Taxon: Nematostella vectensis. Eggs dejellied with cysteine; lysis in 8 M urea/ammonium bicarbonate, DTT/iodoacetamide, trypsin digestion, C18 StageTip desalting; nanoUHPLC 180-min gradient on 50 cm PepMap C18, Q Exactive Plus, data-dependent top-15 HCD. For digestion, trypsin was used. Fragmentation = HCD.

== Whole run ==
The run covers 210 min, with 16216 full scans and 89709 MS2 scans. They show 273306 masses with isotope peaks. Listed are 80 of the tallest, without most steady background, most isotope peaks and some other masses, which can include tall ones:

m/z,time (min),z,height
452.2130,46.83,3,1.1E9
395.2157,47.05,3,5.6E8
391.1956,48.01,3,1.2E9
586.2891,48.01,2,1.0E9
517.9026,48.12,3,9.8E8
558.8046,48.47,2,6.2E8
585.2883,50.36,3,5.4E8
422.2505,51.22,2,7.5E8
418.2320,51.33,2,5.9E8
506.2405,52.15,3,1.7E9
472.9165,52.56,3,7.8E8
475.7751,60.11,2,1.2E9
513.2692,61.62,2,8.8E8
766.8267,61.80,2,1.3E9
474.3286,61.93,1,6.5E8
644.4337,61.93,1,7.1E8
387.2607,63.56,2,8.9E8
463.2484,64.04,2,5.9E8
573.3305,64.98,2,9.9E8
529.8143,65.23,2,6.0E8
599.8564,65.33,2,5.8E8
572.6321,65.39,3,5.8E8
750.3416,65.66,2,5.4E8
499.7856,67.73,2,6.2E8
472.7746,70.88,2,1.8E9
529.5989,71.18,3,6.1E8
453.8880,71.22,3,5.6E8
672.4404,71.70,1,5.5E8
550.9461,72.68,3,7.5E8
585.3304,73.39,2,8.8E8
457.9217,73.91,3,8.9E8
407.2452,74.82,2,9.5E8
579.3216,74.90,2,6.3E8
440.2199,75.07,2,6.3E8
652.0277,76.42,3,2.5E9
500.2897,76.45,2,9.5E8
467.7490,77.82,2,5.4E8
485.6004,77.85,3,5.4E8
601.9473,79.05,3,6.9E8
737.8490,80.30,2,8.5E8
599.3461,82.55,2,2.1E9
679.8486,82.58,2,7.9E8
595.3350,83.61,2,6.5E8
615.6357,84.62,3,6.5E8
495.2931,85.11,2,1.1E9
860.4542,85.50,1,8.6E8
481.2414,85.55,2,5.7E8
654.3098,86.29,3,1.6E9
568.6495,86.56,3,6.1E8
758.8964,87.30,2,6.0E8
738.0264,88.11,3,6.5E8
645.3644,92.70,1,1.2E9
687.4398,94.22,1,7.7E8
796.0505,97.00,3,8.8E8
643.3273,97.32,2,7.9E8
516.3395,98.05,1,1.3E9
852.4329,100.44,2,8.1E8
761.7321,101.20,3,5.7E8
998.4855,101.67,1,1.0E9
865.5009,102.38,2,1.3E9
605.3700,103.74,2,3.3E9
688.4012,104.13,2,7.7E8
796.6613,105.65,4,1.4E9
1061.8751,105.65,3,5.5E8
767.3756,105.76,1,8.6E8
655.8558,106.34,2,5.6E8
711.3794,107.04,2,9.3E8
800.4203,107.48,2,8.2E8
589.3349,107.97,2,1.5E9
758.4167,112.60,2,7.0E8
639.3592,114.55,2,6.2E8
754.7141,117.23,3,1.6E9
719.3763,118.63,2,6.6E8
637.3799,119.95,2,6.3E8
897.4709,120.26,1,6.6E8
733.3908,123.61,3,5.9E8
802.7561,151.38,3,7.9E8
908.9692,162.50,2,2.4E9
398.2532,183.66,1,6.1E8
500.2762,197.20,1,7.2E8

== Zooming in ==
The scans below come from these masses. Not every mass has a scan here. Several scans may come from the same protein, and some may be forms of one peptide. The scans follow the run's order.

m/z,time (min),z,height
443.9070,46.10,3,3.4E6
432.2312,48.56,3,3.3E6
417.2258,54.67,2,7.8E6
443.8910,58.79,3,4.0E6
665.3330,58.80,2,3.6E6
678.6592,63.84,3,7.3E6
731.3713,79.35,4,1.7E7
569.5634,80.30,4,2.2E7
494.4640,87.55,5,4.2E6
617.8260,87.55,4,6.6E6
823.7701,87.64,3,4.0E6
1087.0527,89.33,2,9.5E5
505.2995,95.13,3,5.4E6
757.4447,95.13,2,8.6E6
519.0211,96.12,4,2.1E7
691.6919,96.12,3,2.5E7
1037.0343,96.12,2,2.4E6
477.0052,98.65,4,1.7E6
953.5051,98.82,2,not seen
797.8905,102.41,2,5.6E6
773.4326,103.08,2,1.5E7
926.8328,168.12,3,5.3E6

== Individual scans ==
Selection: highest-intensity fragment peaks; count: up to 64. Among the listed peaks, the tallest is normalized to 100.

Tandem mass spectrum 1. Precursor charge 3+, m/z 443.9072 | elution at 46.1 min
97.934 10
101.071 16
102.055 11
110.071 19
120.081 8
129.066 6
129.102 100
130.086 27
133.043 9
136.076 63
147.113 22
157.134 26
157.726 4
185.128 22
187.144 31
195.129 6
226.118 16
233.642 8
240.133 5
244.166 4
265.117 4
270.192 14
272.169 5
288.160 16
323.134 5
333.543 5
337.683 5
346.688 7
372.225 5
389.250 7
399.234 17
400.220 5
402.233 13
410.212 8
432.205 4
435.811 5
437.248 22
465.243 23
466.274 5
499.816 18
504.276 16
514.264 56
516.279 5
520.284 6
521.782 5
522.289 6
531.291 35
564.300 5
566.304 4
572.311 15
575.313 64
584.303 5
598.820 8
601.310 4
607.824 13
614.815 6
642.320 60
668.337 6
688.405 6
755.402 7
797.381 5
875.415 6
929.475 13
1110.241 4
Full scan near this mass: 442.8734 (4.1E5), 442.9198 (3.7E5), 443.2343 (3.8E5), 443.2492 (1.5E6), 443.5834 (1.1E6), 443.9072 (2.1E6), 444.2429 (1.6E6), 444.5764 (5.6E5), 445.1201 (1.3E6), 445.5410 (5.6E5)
Ion assignments:
101.071  immonium Q
102.055  immonium E
129.102  y1-H2O
130.086  y1-NH3
147.113  y1
195.129  y3(2+)
270.192  b2
288.160  y5(2+)
372.225  y3-NH3
389.250  y3
399.234  b3
400.220  y7-NH3(2+)
504.276  y4
514.264  b4
575.313  y5
642.320  b5
755.402  b6
Peptide matches: {"RLEDQLADNKK": "near certain, 99%"}
Source protein: Uncharacterized protein (NEMVEDRAFT_v1g246748, A7SQE6)

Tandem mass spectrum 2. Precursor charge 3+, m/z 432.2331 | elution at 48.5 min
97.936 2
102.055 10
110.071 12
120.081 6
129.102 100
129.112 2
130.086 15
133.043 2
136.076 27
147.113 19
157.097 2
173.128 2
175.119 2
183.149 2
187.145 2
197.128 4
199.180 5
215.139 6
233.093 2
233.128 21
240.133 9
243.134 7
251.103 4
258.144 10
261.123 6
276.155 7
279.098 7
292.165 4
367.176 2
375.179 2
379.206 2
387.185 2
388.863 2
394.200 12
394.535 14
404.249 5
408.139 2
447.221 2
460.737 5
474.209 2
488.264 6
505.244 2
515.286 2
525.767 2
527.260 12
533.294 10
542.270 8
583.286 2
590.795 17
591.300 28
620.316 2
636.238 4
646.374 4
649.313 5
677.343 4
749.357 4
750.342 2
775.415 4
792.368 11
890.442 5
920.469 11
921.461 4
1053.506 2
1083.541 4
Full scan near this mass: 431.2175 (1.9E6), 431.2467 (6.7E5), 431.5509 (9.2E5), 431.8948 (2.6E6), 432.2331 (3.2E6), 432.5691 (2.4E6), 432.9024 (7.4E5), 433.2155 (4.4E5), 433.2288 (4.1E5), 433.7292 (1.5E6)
Ion assignments:
102.055  immonium E
129.102  y1-H2O
130.086  y1-NH3
136.076  immonium Y
147.113  y1
258.144  y2-H2O
276.155  y2
379.206  y6-H2O(2+)
387.185  int(EKE)
404.249  y3
408.139  int(YDE)
515.286  y4-H2O
527.260  y8(2+)
533.294  y4
591.300  y9(2+)
646.374  y5
649.313  b5
775.415  y6
890.442  y7
1053.506  y8
Peptide matches: {"LKYDEIEKEK": "near certain, 99%"}
Source protein: Uncharacterized protein (NEMVEDRAFT_v1g246748, A7SQE6)

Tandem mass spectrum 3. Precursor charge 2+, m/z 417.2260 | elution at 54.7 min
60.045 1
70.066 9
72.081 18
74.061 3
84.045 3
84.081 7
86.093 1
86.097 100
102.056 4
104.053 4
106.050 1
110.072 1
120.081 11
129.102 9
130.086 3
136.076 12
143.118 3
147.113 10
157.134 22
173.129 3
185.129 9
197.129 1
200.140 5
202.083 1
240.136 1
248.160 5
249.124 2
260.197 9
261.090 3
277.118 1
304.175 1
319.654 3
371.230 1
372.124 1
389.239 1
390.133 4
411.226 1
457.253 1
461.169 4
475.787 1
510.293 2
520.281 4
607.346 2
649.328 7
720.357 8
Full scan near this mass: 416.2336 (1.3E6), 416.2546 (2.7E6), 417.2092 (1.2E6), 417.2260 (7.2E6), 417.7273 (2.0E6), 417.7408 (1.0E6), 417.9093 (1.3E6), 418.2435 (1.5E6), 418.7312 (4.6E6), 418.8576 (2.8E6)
Ion assignments:
84.045  immonium E-H2O
84.081  immonium K-NH3
86.097  immonium L/I
102.056  immonium E
104.053  immonium M
129.102  y1-H2O
130.086  y1-NH3
147.113  y1
157.134  a2
185.129  b2
260.197  y2
261.090  int(EM)
371.230  y3-H2O
372.124  int(EME-H2O)
389.239  y3
390.133  int(EME)
461.169  int(AEME)
520.281  y4
649.328  y5
720.357  y6
Peptide matches: {"LAEMEIK": "near certain, 99%"}
Source protein: Uncharacterized protein (NEMVEDRAFT_v1g246748, A7SQE6)

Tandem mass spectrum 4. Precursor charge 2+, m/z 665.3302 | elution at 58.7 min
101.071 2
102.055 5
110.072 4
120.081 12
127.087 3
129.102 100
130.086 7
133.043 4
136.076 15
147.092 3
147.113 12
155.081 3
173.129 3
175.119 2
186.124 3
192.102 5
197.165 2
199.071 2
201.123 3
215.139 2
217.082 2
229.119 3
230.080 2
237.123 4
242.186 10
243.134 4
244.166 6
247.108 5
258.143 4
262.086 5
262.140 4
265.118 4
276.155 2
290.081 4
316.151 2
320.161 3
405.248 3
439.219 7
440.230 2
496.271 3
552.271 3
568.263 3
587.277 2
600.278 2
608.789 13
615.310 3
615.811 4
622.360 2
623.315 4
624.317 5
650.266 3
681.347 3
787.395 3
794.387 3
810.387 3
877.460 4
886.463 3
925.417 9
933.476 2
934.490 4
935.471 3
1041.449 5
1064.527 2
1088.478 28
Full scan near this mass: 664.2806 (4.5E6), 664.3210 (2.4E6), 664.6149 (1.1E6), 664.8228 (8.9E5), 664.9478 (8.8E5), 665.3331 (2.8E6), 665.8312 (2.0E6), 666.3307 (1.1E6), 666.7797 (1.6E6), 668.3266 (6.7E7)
Ion assignments:
102.055  immonium E
129.102  y1-H2O
130.086  y1-NH3
136.076  immonium Y
147.113  y1
242.186  b2
258.143  y2-H2O
276.155  y2
405.248  b3
439.219  y3
568.263  y4
600.278  y9-NH3(2+)
608.789  y9(2+)
681.347  y5
810.387  y6
925.417  y7
1088.478  y8
Peptide matches: {"LKYDELEYEK": "near certain, 99%"}
Source protein: Uncharacterized protein (NEMVEDRAFT_v1g246748, A7SQE6)

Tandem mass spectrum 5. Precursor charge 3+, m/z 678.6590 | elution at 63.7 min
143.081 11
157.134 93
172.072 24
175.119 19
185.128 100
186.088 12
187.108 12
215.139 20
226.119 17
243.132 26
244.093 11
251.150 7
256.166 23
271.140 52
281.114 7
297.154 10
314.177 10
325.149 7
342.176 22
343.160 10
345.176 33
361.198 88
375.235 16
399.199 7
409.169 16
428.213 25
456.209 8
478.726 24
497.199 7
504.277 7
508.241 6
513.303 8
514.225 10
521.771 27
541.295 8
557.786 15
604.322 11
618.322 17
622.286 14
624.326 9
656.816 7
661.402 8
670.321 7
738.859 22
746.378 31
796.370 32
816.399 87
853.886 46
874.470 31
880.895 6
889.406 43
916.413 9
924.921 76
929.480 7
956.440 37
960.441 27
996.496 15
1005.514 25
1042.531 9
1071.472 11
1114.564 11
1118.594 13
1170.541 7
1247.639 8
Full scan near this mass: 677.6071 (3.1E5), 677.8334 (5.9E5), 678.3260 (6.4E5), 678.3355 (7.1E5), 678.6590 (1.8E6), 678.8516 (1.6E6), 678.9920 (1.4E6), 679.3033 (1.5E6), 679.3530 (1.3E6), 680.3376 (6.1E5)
Ion assignments:
143.081  int(AA)
157.134  a2
175.119  y1
185.128  b2
215.139  int(EL-CO)
243.132  int(EL)
244.093  int(NE)
256.166  b3
375.235  y3
504.277  y4
618.322  y5
624.326  y10(2+)
738.859  y12(2+)
746.378  y6
796.370  y13(2+)
853.886  y14(2+)
874.470  y7
880.895  y15-NH3(2+)
889.406  y15(2+)
916.413  y16-NH3(2+)
924.921  y16(2+)
960.441  y17(2+)
1005.514  y8
1118.594  y9
1247.639  y10
Peptide matches: {"LAAADDNDELMKQNESLR as its M+1 isotope": "near certain, 99%"}
Source protein: Uncharacterized protein (NEMVEDRAFT_v1g246748, A7SQE6)

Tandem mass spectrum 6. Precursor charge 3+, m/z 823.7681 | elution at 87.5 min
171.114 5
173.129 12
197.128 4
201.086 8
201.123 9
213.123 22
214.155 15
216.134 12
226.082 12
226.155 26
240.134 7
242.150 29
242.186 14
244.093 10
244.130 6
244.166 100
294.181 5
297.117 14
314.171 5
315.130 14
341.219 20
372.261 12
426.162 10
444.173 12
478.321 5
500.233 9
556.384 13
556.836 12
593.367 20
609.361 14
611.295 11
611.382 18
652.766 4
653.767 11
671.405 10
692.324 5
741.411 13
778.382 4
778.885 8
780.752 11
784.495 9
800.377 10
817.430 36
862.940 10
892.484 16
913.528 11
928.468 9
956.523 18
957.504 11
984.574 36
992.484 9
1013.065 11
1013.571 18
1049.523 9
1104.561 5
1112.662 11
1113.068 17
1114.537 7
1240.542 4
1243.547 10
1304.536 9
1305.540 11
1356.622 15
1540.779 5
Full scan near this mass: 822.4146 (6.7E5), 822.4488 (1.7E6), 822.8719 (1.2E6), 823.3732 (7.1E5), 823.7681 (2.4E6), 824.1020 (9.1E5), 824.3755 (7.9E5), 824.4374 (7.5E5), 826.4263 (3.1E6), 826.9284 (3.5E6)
Ion assignments:
201.086  int(AE)
216.134  int(KD-CO)
226.082  b2-H2O
226.155  y2-H2O
242.186  int(LK)
244.093  b2
244.130  int(KD)
244.166  y2
297.117  b3-H2O
314.171  int(AEL)
315.130  b3
372.261  y3
426.162  b4-H2O
444.173  b4
556.384  y5
556.836  y10(2+)
671.405  y6
778.382  b14(2+)
778.885  b14(2+) isotope
784.495  y7
800.377  b7
817.430  precursor-H2O(3+)
892.484  y16(2+)
913.528  y8
956.523  y17(2+)
984.574  y9
992.484  b18(2+)
1013.065  y18(2+)
1013.571  y18(2+) isotope
1104.561  b20-NH3(2+)
1112.662  y10
1113.068  b20(2+)
1243.547  b11
1356.622  b12
Peptide matches: {"ENAELKDENEALKAEIDALKPK as its M+1 isotope": "near certain, 99%"}
Source protein: Uncharacterized protein (NEMVEDRAFT_v1g246748, A7SQE6)

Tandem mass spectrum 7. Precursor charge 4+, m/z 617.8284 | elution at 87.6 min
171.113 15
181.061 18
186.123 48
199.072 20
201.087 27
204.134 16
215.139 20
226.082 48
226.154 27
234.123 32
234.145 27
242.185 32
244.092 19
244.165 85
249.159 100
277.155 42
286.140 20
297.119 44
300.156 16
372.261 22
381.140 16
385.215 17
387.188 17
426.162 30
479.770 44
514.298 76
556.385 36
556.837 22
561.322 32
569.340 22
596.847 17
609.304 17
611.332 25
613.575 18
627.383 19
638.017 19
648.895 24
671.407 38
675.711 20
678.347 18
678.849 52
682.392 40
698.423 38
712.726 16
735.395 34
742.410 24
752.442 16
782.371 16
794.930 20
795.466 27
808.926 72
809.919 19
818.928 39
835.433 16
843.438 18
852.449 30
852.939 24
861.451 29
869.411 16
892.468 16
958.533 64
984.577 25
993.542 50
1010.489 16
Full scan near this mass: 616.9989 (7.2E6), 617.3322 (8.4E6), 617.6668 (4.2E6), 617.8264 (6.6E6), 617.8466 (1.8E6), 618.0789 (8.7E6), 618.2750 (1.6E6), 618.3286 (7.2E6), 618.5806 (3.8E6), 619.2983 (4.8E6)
Ion assignments:
226.082  b2-H2O
226.154  y2-H2O
244.092  b2
244.165  y2
297.119  b3-H2O
300.156  int(IDA)
372.261  y3
426.162  b4-H2O
556.385  y5
556.837  y10(2+)
613.575  precursor-NH3(4+)
638.017  y17(3+)
648.895  y12(2+)
671.407  y6
675.711  y18(3+)
742.410  y20(3+)
782.371  b7-H2O
892.468  y16(2+)
984.577  y9
Peptide matches: {"ENAELKDENEALKAEIDALKPK": "near certain, 99%"}
Source protein: Uncharacterized protein (NEMVEDRAFT_v1g246748, A7SQE6)

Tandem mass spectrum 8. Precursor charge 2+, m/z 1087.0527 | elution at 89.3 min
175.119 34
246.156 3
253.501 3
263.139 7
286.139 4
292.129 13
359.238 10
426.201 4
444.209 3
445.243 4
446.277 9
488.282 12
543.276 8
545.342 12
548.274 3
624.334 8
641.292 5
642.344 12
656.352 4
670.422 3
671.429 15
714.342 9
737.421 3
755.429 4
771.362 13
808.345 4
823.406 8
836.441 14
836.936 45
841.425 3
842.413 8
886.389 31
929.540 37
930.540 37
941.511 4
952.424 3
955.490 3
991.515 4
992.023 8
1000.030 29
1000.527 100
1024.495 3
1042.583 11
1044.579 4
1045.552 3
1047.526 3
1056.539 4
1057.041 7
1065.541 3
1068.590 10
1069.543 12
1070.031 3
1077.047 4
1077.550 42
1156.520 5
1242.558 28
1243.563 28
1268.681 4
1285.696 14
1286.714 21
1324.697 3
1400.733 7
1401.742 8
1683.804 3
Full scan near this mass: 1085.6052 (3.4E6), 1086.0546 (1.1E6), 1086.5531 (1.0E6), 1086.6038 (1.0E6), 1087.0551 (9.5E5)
Ion assignments:
175.119  y1
246.156  y2
286.139  b3
359.238  y3
488.282  y4
771.362  b7
836.441  y14(2+)
836.936  y14(2+) isotope
842.413  b15(2+)
886.389  b8
929.540  y8
930.540  y8 isotope
991.515  y17-NH3(2+)
992.023  y17-NH3(2+) isotope
1000.030  y17(2+)
1000.527  y17(2+) isotope
1044.579  y9
1077.047  precursor-H2O(2+)
1077.550  precursor-H2O(2+) isotope
1242.558  b11
1243.563  b11 isotope
1268.681  y11-NH3
1285.696  y11
1400.733  y12
1401.742  y12 isotope
1683.804  b15
Peptide matches: {"GDLVDRDDQIDALKEELAR as its M+2 isotope": "near certain, 99%"}
Source protein: Uncharacterized protein (NEMVEDRAFT_v1g246748, A7SQE6)

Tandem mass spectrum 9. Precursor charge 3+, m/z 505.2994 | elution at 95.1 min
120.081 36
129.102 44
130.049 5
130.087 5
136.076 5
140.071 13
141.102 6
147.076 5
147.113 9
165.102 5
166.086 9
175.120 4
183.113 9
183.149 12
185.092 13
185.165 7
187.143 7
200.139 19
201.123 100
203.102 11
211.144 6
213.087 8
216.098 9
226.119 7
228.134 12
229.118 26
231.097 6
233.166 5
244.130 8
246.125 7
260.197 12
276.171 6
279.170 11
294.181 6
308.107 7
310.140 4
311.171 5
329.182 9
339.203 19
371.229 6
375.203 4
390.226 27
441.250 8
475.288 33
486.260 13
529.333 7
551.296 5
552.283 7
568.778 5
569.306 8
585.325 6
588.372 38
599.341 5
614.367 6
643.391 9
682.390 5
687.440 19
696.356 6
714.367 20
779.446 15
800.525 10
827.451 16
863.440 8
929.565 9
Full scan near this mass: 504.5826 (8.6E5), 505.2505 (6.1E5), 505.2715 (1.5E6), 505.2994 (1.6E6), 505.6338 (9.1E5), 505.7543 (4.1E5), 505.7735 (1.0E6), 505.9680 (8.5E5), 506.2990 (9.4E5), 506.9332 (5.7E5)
Ion assignments:
129.102  y1-H2O
130.087  y1-NH3
147.113  y1
201.123  a2
216.098  int(SQ)
229.118  b2
244.130  int(DK)
260.197  y2
311.171  int(ISQ-H2O)
329.182  int(ISQ)
371.229  y3-NH3
475.288  y4
529.333  y9(2+)
585.325  b5
588.372  y5
643.391  y11(2+)
687.440  y6
696.356  b6-H2O
714.367  b6
800.525  y7
827.451  b7
929.565  y8
Peptide matches: {"DLIDKEIVISQLK": "near certain, 99%"}
Source protein: Uncharacterized protein (NEMVEDRAFT_v1g246748, A7SQE6)

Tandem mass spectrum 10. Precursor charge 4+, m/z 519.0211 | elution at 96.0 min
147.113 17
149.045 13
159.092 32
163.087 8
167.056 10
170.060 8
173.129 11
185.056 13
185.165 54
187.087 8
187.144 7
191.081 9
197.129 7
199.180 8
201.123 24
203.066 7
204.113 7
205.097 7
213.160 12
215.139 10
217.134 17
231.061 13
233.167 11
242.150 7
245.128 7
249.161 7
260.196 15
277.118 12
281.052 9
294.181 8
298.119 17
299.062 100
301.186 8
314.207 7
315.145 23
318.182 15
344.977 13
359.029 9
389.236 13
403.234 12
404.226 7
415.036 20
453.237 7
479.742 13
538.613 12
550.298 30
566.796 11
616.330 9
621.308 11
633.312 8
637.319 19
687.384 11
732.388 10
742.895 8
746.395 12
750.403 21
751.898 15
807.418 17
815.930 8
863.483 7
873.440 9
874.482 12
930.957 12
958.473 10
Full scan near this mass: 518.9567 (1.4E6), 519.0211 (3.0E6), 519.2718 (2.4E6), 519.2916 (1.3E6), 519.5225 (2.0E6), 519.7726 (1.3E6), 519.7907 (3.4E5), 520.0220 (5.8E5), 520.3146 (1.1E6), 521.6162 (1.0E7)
Ion assignments:
147.113  y1
185.165  a2
213.160  b2
260.196  y2
389.236  y3
633.312  y5
687.384  y11(2+)
742.895  y12-H2O(2+)
746.395  y6
751.898  y12(2+)
807.418  y13-NH3(2+)
815.930  y13(2+)
873.440  y14(2+)
874.482  y7
930.957  y15(2+)
Peptide matches: {"LVDDQEEEIKKLEDELK": "near certain, 99%"}
Source protein: Uncharacterized protein (NEMVEDRAFT_v1g246748, A7SQE6)

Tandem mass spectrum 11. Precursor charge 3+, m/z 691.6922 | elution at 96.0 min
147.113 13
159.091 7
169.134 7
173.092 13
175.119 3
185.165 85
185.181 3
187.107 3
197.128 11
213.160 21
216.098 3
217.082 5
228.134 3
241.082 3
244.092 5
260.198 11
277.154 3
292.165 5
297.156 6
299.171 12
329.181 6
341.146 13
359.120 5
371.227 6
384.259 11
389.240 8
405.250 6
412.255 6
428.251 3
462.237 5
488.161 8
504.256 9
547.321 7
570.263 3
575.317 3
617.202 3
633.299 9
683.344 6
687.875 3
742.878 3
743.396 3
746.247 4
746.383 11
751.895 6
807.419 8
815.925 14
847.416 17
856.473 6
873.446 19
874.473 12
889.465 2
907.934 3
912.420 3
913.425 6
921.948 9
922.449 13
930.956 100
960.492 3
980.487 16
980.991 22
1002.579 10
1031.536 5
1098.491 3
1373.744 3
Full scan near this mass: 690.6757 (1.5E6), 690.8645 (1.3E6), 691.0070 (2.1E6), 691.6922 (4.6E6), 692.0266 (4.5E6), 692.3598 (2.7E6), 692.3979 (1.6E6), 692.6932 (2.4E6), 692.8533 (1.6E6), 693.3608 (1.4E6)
Same neutral mass as scan 10, in a different charge state and at about the same time. The peaks in common include scan 10's y3, y5, y6, y7, y12(2+), y13(2+), y14(2+) and y15(2+).
Ion assignments:
147.113  y1
185.165  a2
213.160  b2
216.098  int(DQ-CO)
244.092  int(DQ)
260.198  y2
359.120  int(DDQ)
371.227  y3-H2O
389.240  y3
488.161  int(DDQE)
633.299  y5
743.396  y12-NH3(2+)
746.383  y6
751.895  y12(2+)
807.419  y13-NH3(2+)
815.925  y13(2+)
856.473  y7-H2O
873.446  y14(2+)
874.473  y7
921.948  y15-H2O(2+)
922.449  y15-NH3(2+)
930.956  y15(2+)
980.487  y16(2+)
980.991  y16(2+) isotope
1002.579  y8
1373.744  y11
Peptide matches: {"LVDDQEEEIKKLEDELK": "near certain, 99%"}
Source protein: Uncharacterized protein (NEMVEDRAFT_v1g246748, A7SQE6)

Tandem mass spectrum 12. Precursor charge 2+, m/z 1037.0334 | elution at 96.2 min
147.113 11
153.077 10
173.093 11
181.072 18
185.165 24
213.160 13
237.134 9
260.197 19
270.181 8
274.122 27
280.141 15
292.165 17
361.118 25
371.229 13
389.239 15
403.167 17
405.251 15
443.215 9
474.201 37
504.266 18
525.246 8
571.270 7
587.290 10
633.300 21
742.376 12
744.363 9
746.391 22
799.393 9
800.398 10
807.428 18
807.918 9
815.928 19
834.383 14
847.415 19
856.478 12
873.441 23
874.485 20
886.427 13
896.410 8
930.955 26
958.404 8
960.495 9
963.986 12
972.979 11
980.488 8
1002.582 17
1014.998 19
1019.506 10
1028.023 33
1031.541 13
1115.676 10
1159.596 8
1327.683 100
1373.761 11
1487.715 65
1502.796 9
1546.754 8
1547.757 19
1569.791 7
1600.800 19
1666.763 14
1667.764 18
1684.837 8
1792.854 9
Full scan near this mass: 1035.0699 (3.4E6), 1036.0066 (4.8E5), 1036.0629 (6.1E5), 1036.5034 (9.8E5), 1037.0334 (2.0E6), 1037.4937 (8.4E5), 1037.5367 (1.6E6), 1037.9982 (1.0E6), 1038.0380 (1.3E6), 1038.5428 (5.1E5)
Same neutral mass as scan 11, in a different charge state and at about the same time. Recurring here: scan 11's y6, y7, y8, y11, y13(2+), y14(2+), y15(2+) and y16(2+).
Ion assignments:
147.113  y1
185.165  a2
213.160  b2
260.197  y2
371.229  y3-H2O
389.239  y3
443.215  b4
504.266  y4
571.270  b5
633.300  y5
746.391  y6
815.928  y13(2+)
856.478  y7-H2O
873.441  y14(2+)
874.485  y7
930.955  y15(2+)
958.404  b8
963.986  b16(2+)
980.488  y16(2+)
1002.582  y8
1028.023  precursor-H2O(2+)
1115.676  y9
1327.683  b11
1373.761  y11
1502.796  y12
1569.791  b13
1684.837  b14
Peptide matches: {"LVDDQEEEIKKLEDELK": "near certain, 99%"}
Source protein: Uncharacterized protein (NEMVEDRAFT_v1g246748, A7SQE6)

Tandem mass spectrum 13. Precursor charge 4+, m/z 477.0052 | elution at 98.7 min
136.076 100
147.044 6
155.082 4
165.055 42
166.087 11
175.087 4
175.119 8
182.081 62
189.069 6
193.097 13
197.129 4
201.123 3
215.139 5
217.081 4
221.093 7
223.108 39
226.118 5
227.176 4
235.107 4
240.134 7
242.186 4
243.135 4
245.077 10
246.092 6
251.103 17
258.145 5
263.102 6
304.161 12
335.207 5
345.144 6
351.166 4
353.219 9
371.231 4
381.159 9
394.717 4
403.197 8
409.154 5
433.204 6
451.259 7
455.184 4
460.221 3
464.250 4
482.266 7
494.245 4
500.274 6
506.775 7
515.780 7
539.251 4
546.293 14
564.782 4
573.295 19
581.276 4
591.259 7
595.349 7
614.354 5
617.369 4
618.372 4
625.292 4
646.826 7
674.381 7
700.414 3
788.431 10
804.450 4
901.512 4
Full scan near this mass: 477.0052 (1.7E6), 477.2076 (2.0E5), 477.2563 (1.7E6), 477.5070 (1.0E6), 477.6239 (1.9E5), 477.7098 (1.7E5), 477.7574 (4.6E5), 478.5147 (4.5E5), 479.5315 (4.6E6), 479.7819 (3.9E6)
Ion assignments:
175.119  y1
240.134  b2-H2O
258.145  b2
304.161  y2
353.219  b3-H2O
371.231  b3
394.717  y6(2+)
433.204  y3
451.259  y7(2+)
482.266  b4-H2O
500.274  b4
506.775  y8-H2O(2+)
515.780  y8(2+)
546.293  y4
564.782  y9-NH3(2+)
573.295  y9(2+)
595.349  b5-H2O
646.826  y10(2+)
674.381  y5
788.431  y6
901.512  y7
Peptide matches: {"EKIEIFDELNKLEER": "near certain, 99%"}
Source protein: Uncharacterized protein (NEMVEDRAFT_v1g246748, A7SQE6)

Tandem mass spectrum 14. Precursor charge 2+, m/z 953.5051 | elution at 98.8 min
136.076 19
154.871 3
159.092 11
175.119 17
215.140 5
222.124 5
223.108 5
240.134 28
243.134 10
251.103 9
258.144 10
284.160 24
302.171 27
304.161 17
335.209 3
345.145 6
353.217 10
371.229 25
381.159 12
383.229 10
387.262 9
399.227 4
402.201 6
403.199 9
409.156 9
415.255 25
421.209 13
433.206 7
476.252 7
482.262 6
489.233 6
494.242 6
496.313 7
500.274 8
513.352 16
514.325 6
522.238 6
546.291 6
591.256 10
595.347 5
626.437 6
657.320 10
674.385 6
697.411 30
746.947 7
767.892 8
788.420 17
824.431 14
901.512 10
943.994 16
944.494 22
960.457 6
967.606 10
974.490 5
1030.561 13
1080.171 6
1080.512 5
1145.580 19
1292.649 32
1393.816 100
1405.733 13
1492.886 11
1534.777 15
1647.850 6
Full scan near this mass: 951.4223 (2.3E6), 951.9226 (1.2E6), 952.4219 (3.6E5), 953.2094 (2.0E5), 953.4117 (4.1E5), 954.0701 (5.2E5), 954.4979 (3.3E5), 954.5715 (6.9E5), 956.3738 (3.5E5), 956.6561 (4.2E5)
Ion assignments:
175.119  y1
215.140  int(IE-CO)
240.134  b2-H2O
243.134  int(IE)
258.144  b2
304.161  y2
353.217  b3-H2O
371.229  b3
433.206  y3
482.262  b4-H2O
494.242  b8-NH3(2+)
500.274  b4
546.291  y4
595.347  b5-H2O
674.385  y5
767.892  y12(2+)
788.420  y6
824.431  y13(2+)
901.512  y7
943.994  precursor-H2O(2+)
944.494  precursor-NH3(2+)
1030.561  y8
1145.580  y9
1292.649  y10
1405.733  y11
1534.777  y12
1647.850  y13
Peptide matches: {"EKIEIFDELNKLEER as its M+1 isotope": "near certain, 99%"}
Source protein: Uncharacterized protein (NEMVEDRAFT_v1g246748, A7SQE6)

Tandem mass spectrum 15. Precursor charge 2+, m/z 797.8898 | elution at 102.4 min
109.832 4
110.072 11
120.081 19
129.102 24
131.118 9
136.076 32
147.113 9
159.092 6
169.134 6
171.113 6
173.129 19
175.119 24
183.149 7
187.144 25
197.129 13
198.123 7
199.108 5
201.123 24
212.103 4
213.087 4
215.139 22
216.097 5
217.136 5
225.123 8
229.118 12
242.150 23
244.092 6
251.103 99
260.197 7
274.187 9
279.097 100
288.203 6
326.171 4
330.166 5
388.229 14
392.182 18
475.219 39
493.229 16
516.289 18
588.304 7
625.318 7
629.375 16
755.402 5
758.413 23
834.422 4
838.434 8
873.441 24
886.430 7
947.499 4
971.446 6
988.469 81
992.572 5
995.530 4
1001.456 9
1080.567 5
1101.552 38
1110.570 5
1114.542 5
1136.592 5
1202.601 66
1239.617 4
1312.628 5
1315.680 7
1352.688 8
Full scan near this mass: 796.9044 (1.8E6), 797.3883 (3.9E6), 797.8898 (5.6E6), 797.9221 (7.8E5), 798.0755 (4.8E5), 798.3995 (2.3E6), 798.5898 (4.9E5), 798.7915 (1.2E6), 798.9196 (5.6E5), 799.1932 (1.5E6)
Ion assignments:
136.076  immonium Y
175.119  y1
187.144  int(IT-CO)
197.129  int(IT-H2O)
201.123  int(ID-CO)
215.139  int(IT)
229.118  int(ID)
242.150  int(LQ)
251.103  a2
274.187  y2
279.097  b2
330.166  int(TID)
388.229  y3
392.182  b3
475.219  b4-H2O
493.229  b4
516.289  y4
588.304  b5-H2O
629.375  y5
758.413  y6
873.441  y7
971.446  y8-NH3
988.469  y8
1101.552  y9
1202.601  y10
1315.680  y11
Peptide matches: {"DYITIDDELQNVR as its M+1 isotope": "near certain, 99%"}
Source protein: Uncharacterized protein (NEMVEDRAFT_v1g246748, A7SQE6)

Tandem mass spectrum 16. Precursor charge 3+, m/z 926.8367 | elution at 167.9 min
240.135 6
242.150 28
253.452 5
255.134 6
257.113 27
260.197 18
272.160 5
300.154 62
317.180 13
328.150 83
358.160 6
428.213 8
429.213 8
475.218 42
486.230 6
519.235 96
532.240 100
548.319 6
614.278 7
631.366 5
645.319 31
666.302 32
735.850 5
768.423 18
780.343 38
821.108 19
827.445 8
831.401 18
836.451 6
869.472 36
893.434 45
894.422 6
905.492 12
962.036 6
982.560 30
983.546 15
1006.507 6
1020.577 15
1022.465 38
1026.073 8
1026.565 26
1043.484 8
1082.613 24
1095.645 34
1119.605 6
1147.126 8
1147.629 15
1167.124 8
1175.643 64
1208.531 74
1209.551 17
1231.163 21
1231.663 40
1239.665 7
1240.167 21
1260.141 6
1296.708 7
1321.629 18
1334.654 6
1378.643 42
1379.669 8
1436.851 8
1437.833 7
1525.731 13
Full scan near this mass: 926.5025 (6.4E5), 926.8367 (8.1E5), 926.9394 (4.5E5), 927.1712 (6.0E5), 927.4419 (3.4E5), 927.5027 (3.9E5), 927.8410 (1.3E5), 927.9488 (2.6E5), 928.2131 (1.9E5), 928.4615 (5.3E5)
Ion assignments:
260.197  y2
272.160  a3
300.154  b3
358.160  int(IED)
428.213  b4
548.319  y9(2+)
614.278  b6
631.366  y5
735.850  b13(2+)
768.423  y6
869.472  y7
982.560  y8
1026.073  y17(2+)
1082.613  y18(2+)
1095.645  y9
1147.126  y19(2+)
1147.629  y19(2+) isotope
1167.124  y20-NH3(2+)
1175.643  y20(2+)
1231.163  y21-NH3(2+)
1231.663  y21-NH3(2+) isotope
1239.665  y21(2+)
1240.167  y21(2+) isotope
1436.851  y12
Peptide matches: {"DALQGEIEDLEKEVIILTHEIELK as its M+1 isotope": "near certain, 99%"}
Source protein: Uncharacterized protein (NEMVEDRAFT_v1g246748, A7SQE6)

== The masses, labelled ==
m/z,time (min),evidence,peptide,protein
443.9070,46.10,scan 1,RLEDQLADNKK,Uncharacterized protein (A7SQE6)
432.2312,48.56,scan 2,LKYDEIEKEK,Uncharacterized protein (A7SQE6)
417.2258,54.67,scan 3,LAEMEIK,Uncharacterized protein (A7SQE6)
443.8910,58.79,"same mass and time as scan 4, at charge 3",LKYDELEYEK,Uncharacterized protein (A7SQE6)
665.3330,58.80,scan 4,LKYDELEYEK,Uncharacterized protein (A7SQE6)
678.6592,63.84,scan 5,LAAADDNDELMKQNESLR as its M+1 isotope,Uncharacterized protein (A7SQE6)
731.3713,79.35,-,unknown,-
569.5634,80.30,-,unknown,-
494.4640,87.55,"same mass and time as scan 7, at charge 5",ENAELKDENEALKAEIDALKPK,Uncharacterized protein (A7SQE6)
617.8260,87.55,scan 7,ENAELKDENEALKAEIDALKPK,Uncharacterized protein (A7SQE6)
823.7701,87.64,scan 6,ENAELKDENEALKAEIDALKPK as its M+1 isotope,Uncharacterized protein (A7SQE6)
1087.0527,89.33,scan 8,GDLVDRDDQIDALKEELAR as its M+2 isotope,Uncharacterized protein (A7SQE6)
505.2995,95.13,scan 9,DLIDKEIVISQLK,Uncharacterized protein (A7SQE6)
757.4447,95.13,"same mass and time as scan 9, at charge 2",DLIDKEIVISQLK,Uncharacterized protein (A7SQE6)
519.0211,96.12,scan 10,LVDDQEEEIKKLEDELK,Uncharacterized protein (A7SQE6)
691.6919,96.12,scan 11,LVDDQEEEIKKLEDELK,Uncharacterized protein (A7SQE6)
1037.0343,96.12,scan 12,LVDDQEEEIKKLEDELK,Uncharacterized protein (A7SQE6)
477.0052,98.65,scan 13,EKIEIFDELNKLEER,Uncharacterized protein (A7SQE6)
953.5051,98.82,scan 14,EKIEIFDELNKLEER as its M+1 isotope,Uncharacterized protein (A7SQE6)
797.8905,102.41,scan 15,DYITIDDELQNVR as its M+1 isotope,Uncharacterized protein (A7SQE6)
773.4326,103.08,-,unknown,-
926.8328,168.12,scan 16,DALQGEIEDLEKEVIILTHEIELK as its M+1 isotope,Uncharacterized protein (A7SQE6)

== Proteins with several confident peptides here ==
- Scans 1, 2, 3, 4, 5, 6, 7, 8, 9, 10, 11, 12, 13, 14, 15 and 16: 12 peptides of Uncharacterized protein (NEMVEDRAFT_v1g246748, A7SQE6). These scans cover residues 227-245, 287-296, 302-316, 594-615, 732-744, 756-766, 789-806, 854-870, 915-927, 1000-1009, 1030-1036 and 1103-1126 of its 1604 residues.